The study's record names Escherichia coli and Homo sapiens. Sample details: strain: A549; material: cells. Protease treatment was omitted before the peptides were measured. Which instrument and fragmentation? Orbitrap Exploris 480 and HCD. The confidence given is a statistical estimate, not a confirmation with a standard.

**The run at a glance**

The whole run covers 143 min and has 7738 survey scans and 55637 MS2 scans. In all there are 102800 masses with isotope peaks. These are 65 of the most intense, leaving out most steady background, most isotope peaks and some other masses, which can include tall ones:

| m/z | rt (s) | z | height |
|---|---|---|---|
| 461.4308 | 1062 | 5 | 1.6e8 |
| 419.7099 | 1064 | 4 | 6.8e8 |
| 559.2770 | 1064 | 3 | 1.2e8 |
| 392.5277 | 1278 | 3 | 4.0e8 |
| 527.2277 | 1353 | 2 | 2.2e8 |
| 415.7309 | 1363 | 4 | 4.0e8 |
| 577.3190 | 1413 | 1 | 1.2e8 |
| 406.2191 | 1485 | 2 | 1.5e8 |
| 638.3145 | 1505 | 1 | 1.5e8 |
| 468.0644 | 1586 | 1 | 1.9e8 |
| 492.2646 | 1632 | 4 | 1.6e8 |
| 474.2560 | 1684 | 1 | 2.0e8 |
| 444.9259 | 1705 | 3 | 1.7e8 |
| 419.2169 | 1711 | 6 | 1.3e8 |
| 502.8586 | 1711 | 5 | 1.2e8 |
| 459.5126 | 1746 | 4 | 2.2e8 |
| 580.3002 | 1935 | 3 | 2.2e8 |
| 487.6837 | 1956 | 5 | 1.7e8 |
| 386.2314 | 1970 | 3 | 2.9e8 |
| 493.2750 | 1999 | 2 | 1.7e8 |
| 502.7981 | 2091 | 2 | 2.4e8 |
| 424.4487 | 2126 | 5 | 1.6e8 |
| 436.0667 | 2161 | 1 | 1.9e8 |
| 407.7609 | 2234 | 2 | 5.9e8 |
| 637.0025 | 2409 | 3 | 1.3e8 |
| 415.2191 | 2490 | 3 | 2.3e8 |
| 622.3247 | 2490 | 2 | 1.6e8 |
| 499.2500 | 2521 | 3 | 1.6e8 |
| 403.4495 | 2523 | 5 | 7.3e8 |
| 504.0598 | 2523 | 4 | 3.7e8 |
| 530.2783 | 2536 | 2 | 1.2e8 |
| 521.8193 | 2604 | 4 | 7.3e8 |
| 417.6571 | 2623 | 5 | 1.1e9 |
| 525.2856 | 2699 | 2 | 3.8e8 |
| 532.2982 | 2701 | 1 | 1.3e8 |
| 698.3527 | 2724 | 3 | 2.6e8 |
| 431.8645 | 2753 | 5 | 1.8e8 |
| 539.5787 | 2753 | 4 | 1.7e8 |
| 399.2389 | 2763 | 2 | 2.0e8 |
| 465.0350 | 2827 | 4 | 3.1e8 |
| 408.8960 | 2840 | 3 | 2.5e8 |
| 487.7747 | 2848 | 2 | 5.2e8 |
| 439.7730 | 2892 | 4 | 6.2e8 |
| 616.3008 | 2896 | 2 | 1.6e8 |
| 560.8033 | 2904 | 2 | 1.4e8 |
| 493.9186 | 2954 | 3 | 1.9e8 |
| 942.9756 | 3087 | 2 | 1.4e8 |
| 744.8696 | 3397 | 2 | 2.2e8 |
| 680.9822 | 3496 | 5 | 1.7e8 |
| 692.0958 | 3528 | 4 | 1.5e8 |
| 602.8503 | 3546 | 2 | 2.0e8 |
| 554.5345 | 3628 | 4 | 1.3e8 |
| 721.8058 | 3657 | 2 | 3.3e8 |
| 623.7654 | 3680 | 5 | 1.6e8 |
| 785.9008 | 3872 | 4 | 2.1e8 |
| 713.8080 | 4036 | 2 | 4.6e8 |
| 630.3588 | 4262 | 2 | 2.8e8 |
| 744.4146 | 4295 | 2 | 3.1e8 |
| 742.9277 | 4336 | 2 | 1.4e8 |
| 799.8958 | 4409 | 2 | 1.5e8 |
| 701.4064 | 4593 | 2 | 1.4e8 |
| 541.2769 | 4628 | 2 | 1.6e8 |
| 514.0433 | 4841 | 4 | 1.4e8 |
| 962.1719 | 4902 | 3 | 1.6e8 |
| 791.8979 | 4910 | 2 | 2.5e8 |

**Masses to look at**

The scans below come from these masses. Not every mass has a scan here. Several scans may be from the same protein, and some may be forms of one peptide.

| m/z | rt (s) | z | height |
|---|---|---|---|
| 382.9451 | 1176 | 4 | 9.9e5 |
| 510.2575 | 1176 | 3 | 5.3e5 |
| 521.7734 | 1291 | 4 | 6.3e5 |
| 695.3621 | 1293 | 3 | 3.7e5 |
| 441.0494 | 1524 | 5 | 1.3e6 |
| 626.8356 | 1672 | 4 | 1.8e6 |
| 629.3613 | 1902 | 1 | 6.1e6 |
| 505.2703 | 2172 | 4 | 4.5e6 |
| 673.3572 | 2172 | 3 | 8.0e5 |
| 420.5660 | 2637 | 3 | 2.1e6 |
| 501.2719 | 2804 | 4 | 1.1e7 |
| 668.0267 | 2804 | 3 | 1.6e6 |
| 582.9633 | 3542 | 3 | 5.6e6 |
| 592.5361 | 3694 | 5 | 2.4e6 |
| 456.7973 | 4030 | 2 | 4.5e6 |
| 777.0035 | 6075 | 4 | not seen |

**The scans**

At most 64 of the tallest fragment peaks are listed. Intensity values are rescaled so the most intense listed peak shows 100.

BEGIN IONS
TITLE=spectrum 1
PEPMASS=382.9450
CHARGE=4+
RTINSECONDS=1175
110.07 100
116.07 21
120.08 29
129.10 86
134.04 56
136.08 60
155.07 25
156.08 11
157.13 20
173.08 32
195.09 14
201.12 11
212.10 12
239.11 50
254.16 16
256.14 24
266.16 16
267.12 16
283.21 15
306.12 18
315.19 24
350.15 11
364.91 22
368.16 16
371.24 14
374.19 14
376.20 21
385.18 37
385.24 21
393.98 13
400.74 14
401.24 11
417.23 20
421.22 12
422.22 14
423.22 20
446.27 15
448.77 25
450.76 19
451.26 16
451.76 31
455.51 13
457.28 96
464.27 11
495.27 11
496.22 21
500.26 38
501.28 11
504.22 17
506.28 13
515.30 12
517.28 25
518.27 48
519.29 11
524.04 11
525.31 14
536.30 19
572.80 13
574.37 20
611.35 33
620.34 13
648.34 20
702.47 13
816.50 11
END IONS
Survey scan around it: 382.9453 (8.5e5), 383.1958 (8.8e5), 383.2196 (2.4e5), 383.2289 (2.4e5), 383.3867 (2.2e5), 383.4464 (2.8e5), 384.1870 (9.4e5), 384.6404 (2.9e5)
Candidates, best first:
* HTEQMYKHKLVD - 99%
Annotation: 110.07 is immonium H; 134.04 is y1; 136.08 is immonium Y; 239.11 is b2; 350.15 is b3-H2O; 368.16 is b3; 451.76 is y7++; 496.22 is b4; 517.28 is y8++; 572.80 is y9-NH3++; 611.35 is y5

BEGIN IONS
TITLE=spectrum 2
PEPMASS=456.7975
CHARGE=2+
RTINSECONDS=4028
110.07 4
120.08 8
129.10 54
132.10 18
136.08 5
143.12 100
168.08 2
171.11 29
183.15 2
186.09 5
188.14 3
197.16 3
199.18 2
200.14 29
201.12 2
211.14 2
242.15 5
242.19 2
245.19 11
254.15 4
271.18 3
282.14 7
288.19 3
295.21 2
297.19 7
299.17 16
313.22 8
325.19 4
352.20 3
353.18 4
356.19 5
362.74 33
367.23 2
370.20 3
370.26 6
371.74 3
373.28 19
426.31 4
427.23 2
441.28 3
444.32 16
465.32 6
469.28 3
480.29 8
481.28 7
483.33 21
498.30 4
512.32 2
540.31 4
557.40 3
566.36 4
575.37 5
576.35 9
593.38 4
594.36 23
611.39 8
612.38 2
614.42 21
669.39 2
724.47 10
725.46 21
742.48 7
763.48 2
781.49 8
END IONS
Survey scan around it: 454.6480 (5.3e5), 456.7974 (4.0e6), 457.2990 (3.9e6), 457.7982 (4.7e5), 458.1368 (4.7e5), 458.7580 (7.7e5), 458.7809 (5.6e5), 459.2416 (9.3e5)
Candidates, best first: unidentified

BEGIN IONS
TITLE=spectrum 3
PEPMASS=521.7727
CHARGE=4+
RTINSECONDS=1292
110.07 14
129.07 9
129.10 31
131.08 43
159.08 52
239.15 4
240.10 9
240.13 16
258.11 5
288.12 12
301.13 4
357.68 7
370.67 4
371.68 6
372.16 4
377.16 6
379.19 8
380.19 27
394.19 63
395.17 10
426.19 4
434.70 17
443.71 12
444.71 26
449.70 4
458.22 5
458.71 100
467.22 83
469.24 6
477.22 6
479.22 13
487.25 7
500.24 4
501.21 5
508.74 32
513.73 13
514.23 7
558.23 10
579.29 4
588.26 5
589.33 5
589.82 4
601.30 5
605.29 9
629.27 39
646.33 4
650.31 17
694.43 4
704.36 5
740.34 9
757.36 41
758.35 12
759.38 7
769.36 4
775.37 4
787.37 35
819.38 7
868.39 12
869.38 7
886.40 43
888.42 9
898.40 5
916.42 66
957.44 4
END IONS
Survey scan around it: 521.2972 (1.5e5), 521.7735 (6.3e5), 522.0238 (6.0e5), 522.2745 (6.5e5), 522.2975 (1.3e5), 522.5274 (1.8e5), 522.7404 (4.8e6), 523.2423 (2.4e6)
Candidates, best first:
* QKNLKVPSGQNADVQKTDN - 60%
Annotation: 239.15 is b2-H2O; 240.13 is b2-NH3; 477.22 is y4; 588.26 is y5-NH3; 589.33 is b11-NH3++; 605.29 is y5; 694.43 is b6-NH3; 704.36 is y6; 819.38 is y7

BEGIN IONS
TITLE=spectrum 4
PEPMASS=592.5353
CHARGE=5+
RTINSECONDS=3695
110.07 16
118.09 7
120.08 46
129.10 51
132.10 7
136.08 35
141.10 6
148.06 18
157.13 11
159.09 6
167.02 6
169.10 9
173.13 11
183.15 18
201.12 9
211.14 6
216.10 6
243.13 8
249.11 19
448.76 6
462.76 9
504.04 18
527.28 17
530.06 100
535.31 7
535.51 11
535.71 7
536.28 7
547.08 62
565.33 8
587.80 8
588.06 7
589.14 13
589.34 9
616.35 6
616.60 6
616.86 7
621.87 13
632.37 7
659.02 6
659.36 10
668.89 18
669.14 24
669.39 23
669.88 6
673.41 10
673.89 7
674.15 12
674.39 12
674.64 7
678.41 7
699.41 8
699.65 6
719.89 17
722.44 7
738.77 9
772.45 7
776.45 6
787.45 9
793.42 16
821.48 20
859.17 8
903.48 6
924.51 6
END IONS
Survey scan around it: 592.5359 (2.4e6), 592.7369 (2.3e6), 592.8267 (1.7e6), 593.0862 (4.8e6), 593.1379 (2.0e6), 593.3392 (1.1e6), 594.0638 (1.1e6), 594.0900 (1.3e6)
Candidates, best first: unknown

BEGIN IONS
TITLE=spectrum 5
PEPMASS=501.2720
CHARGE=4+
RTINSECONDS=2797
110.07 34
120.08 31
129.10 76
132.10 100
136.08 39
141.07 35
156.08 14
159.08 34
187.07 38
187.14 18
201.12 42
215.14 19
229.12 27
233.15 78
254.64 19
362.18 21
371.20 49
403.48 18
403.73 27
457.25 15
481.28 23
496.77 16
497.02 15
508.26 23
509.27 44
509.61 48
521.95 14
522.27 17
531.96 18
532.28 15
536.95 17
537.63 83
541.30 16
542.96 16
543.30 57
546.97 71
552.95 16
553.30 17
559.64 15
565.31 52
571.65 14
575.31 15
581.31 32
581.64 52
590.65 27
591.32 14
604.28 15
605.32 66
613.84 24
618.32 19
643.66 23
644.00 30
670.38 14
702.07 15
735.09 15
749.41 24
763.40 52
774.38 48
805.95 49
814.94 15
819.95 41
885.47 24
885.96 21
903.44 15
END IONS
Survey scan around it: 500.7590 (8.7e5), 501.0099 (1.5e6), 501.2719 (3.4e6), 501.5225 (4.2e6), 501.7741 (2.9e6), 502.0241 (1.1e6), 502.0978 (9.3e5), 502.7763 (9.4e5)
Candidates, best first:
* RVDHSQNQKRLYIMTL - 90%
Annotation: 110.07 is immonium H; 120.08 is b2-NH3++; 132.10 is y1; 136.08 is immonium Y; 215.14 is y2-H2O; 233.15 is y2; 254.64 is b4++; 362.18 is b6++; 371.20 is b3; 496.77 is p-H2O++++; 497.02 is p-H2O++++ isotope; 508.26 is b4; 509.27 is b12+++; 509.61 is b12+++ isotope; 546.97 is b13+++; 590.65 is b14+++; 763.40 is b12++; 819.95 is b13++; 885.47 is b14++

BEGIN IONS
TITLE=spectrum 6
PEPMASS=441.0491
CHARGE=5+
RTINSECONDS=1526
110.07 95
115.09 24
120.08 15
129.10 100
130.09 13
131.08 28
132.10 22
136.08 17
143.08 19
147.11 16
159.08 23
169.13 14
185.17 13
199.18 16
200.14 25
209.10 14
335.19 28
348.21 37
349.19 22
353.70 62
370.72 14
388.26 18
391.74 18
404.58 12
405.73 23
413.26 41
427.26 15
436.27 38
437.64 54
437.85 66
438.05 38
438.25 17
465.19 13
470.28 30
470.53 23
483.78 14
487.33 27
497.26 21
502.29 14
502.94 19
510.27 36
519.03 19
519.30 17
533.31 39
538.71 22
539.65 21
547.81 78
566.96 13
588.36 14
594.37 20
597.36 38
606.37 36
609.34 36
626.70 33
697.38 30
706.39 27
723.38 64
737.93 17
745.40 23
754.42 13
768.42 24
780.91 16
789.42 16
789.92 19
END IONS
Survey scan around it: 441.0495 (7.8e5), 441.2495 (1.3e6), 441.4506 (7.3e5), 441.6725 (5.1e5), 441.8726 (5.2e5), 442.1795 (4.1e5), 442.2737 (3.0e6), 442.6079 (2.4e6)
Candidates, best first:
* KKNYYKRIEPADAHVLQK - 90%
Annotation: 110.07 is immonium H; 129.10 is b2++; 130.09 is y1-NH3; 136.08 is immonium Y; 147.11 is y1; 348.21 is y6++; 349.19 is b5++; 388.26 is y3; 405.73 is y7++; 437.64 is p-NH3^5; 437.85 is p-NH3^5 isotope; 438.05 is p-NH3^5 2nd isotope; 438.25 is p-NH3^5 3rd isotope; 487.33 is y4; 502.29 is y13+++; 502.94 is b12+++; 697.38 is b5; 745.40 is b12-NH3++; 780.91 is b13-NH3++; 789.42 is b13++; 789.92 is b13++ isotope

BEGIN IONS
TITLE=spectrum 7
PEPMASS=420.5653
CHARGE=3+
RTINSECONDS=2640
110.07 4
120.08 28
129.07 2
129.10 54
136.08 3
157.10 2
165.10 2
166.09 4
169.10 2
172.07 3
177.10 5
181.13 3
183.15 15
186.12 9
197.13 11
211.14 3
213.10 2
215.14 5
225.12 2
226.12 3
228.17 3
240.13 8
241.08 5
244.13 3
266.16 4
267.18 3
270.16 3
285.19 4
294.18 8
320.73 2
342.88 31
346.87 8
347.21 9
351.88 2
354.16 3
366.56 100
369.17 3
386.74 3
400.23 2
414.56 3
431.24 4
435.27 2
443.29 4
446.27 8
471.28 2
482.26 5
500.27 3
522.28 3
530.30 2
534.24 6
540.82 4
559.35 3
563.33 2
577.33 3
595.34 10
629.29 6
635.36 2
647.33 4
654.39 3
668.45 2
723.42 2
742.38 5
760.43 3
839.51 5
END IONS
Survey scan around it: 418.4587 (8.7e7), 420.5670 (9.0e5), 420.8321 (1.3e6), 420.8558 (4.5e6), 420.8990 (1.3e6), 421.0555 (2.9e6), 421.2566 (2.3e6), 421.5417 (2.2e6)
Candidates, best first:
* EIEKILCHKF - 99%
Annotation: 110.07 is immonium H; 120.08 is immonium F; 166.09 is y1; 215.14 is a2; 225.12 is b2-H2O; 294.18 is y2; 354.16 is b3-H2O; 414.56 is p-H2O+++; 431.24 is y3; 482.26 is b4-H2O; 500.27 is b4; 534.24 is y4; 595.34 is b5-H2O; 647.33 is y5; 760.43 is y6

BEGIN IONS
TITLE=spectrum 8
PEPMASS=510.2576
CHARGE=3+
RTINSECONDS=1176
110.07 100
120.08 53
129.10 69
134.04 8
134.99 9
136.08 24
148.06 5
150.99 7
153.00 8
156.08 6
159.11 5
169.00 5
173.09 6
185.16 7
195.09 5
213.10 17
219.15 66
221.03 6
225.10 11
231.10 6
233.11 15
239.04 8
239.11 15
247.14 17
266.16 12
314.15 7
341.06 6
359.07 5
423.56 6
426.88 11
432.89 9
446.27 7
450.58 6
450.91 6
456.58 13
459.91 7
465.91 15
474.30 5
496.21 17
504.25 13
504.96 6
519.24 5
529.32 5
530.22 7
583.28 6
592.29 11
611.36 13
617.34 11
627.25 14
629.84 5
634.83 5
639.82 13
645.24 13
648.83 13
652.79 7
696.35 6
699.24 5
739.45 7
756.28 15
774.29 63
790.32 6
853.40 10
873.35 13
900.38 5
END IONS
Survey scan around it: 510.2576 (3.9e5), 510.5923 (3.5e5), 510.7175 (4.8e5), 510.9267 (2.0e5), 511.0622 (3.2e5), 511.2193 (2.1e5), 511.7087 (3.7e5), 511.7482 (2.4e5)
The same neutral mass as scan 1, at another charge and at about the same time. The peaks in common include that scan's b2, b4, y1 and y5.
Candidates, best first:
* HTEQMYKHKLVD - 99%
Annotation: 110.07 is immonium H; 134.04 is y1; 136.08 is immonium Y; 233.11 is y2; 239.11 is b2; 474.30 is y4; 496.21 is b4; 504.25 is p-H2O+++; 519.24 is b8-H2O++; 583.28 is b9-H2O++; 592.29 is b9++; 611.36 is y5; 627.25 is b5; 639.82 is b10-H2O++; 648.83 is b10++; 696.35 is y11++; 739.45 is y6; 790.32 is b6

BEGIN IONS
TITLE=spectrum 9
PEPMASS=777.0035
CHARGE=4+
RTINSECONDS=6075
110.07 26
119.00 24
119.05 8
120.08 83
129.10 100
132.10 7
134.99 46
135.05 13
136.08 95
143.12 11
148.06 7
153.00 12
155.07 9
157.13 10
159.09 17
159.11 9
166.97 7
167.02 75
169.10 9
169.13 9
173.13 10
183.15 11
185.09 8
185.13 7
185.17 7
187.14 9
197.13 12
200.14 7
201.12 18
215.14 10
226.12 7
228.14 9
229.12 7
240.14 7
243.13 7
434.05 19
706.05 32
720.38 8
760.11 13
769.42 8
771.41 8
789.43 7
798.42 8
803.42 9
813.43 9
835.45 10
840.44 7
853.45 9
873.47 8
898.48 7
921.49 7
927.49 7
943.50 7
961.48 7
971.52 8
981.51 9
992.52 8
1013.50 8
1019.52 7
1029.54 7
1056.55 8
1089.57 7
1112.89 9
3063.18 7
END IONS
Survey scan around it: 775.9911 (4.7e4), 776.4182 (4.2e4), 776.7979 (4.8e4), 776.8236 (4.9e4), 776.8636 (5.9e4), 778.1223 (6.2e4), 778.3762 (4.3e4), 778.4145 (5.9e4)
Candidates, best first: not identified

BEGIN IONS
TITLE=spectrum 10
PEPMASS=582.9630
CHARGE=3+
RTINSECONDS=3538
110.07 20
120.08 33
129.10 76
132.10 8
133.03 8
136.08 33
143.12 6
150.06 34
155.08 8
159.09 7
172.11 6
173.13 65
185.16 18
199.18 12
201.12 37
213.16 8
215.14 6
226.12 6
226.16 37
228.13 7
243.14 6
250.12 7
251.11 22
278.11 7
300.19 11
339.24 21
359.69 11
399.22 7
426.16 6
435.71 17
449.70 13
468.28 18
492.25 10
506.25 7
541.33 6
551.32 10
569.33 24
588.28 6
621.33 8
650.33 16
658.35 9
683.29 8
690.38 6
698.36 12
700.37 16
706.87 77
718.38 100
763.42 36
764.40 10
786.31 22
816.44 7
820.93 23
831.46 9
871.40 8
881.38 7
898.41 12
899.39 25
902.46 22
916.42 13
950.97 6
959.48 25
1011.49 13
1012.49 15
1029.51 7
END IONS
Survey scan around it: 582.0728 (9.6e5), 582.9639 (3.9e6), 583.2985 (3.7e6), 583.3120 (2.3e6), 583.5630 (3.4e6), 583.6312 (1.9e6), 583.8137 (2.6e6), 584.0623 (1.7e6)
Candidates, best first: no peptide assigned

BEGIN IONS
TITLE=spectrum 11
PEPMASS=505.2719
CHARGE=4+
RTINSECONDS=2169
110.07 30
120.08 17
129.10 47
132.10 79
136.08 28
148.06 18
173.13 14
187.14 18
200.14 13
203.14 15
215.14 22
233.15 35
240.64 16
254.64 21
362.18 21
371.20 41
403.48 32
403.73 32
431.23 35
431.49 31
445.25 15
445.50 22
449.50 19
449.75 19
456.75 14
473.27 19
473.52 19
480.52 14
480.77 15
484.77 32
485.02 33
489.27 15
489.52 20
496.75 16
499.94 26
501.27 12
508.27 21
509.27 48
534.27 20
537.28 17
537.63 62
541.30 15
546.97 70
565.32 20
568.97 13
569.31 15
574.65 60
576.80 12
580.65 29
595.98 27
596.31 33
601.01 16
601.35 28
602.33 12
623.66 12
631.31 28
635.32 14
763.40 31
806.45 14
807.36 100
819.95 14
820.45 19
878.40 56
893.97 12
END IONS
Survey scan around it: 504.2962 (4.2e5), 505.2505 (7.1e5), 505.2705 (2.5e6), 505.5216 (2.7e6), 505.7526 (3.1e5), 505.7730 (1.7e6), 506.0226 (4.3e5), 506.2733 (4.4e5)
Against scan 5, the neutral mass is about 16.00 Da heavier. Shared peaks include scan 5's b4++, b6++, b12++, b12+++, b13++, b13+++, y1 and y2. Shifted by that mass, divided by the ion's charge: that scan's b14+++ to 595.98.
Candidates, best first:
* RVDHSQNQKRLYIM[Oxidation]TL - 90%
Annotation: 110.07 is immonium H; 120.08 is b2-NH3++; 132.10 is y1; 136.08 is immonium Y; 215.14 is y2-H2O; 233.15 is y2; 254.64 is b4++; 362.18 is b6++; 371.20 is b3; 489.27 is p-CH4SO++++; 489.52 is p-CH4SO++++ isotope; 508.27 is b4; 509.27 is b12+++; 546.97 is b13+++; 595.98 is b14+++; 596.31 is b14+++ isotope; 763.40 is b12++; 819.95 is b13++; 820.45 is b13++ isotope

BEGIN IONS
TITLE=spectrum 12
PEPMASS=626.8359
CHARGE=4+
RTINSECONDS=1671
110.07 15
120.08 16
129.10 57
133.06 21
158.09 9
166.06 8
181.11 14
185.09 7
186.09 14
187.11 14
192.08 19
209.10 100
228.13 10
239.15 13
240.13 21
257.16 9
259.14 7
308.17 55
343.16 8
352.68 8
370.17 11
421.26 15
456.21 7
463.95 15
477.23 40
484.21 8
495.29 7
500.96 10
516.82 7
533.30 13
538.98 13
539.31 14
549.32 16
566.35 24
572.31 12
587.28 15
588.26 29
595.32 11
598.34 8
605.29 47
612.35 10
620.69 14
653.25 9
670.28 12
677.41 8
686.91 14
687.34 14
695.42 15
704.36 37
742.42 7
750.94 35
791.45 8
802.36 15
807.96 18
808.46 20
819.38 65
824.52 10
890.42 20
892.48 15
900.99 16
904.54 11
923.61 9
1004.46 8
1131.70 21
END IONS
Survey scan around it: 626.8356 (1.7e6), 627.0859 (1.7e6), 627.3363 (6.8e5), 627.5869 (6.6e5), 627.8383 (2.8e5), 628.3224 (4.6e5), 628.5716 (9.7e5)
Candidates, best first:
* AHVLQKNLKVPSGQNADVQKTDN - 99%
Annotation: 110.07 is immonium H; 133.06 is y1; 158.09 is int GQ-CO; 181.11 is a2; 185.09 is int PS; 186.09 is int GQ; 209.10 is b2; 228.13 is int NL; 257.16 is int QK; 308.17 is b3; 343.16 is int DVQ; 352.68 is y6++; 370.17 is int PSGQ; 421.26 is b4; 477.23 is y4; 484.21 is int PSGQN; 500.96 is b14+++; 516.82 is b9++; 538.98 is b15+++; 539.31 is b15+++ isotope; 549.32 is b5; 566.35 is b10++; 587.28 is y5-H2O; 588.26 is y5-NH3; 605.29 is y5; 677.41 is b6; 686.91 is b13++; 687.34 is y6-NH3; 704.36 is y6; 742.42 is b14-NH3++; 750.94 is b14++; 791.45 is b7; 802.36 is y7-NH3; 807.96 is b15++; 808.46 is b15++ isotope; 819.38 is y7; 890.42 is y8; 892.48 is b17-NH3++; 900.99 is b17++; 904.54 is b8; 1004.46 is y9; 1131.70 is b10

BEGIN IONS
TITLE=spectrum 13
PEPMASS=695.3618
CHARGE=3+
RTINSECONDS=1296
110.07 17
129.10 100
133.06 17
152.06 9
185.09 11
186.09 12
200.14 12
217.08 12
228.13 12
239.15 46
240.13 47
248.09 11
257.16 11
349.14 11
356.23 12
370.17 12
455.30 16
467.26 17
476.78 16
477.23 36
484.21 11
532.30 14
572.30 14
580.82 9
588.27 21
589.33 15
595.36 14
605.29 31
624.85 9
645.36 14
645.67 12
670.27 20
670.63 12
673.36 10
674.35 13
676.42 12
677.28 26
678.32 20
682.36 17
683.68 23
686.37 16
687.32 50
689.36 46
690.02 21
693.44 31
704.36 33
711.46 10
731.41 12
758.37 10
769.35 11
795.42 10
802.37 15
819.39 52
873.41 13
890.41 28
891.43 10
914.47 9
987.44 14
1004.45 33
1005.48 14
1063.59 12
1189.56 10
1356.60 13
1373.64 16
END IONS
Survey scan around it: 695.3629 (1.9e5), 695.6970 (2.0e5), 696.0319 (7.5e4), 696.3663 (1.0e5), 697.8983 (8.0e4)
Against scan 12, the neutral mass is about 420.25 Da lighter. The peaks in common include that scan's y1, y4, y5, y6, y7, y8 and y9. Shifted by that mass, divided by the ion's charge: that scan's b6 to 257.16 (b2 here), b10 to 711.46 (b6 here), b10++ to 356.23 (b6++ here), b13++ to 476.78 (b9++ here).
Candidates, best first:
* QKNLKVPSGQNADVQKTDN - 99%
Annotation: 133.06 is y1; 185.09 is int PS; 186.09 is int GQ; 200.14 is int NL-CO; 217.08 is int TD; 228.13 is int NL; 239.15 is b2-H2O; 240.13 is b2-NH3; 248.09 is y2; 257.16 is b2; 349.14 is y3; 356.23 is b6++; 370.17 is int PSGQ; 455.30 is int NLKV; 467.26 is b4-NH3; 476.78 is b9++; 477.23 is y4; 484.21 is int PSGQN; 532.30 is b10-NH3++; 588.27 is y5-NH3; 589.33 is b11-NH3++; 595.36 is b5-NH3; 605.29 is y5; 624.85 is b12-NH3++; 678.32 is y13-H2O++; 682.36 is b13-NH3++; 687.32 is y13++; 689.36 is p-H2O+++; 693.44 is b6-H2O; 704.36 is y6; 711.46 is b6; 795.42 is b15-H2O++; 802.37 is y7-NH3; 819.39 is y7; 873.41 is y8-NH3; 890.41 is y8; 914.47 is y17++; 987.44 is y9-NH3; 1004.45 is y9; 1063.59 is b10-NH3; 1189.56 is y11; 1356.60 is y13-NH3; 1373.64 is y13

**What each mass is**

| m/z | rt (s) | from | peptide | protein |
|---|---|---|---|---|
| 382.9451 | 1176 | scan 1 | HTEQMYKHKLVD | ARPC4 |
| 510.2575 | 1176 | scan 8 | HTEQMYKHKLVD | ARPC4 |
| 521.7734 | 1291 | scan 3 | QKNLKVPSGQNADVQKTDN (uncertain) | NAA50, if the peptide is right |
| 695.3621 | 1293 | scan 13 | QKNLKVPSGQNADVQKTDN | NAA50 |
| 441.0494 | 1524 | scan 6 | KKNYYKRIEPADAHVLQK | NAA50 |
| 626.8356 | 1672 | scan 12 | AHVLQKNLKVPSGQNADVQKTDN | NAA50 |
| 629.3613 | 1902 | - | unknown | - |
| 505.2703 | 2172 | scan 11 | RVDHSQNQKRLYIM[Oxidation]TL | NAA50 |
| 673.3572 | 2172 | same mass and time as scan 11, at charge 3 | RVDHSQNQKRLYIM[Oxidation]TL | NAA50 |
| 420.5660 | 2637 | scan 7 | EIEKILCHKF | ARPC4 |
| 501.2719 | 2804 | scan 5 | RVDHSQNQKRLYIMTL | NAA50 |
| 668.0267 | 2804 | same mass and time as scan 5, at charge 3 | RVDHSQNQKRLYIMTL | NAA50 |
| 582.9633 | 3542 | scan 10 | unknown | - |
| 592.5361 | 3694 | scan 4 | unknown | - |
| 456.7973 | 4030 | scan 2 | unknown | - |
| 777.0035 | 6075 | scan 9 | unknown | - |

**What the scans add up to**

- Scans 1, 7 and 8: 2 peptides of Actin-related protein 2/3 complex subunit 4 (ARPC4, P59998). These scans cover residues 81-90 and 122-133 of its 168 residues.
- Scans 5, 6, 11, 12 and 13: 4 peptides of N-alpha-acetyltransferase 50 (NAA50, Q9GZZ1). These scans cover residues 62-77 and 135-169 of its 169 residues. Scan 3 may belong here too.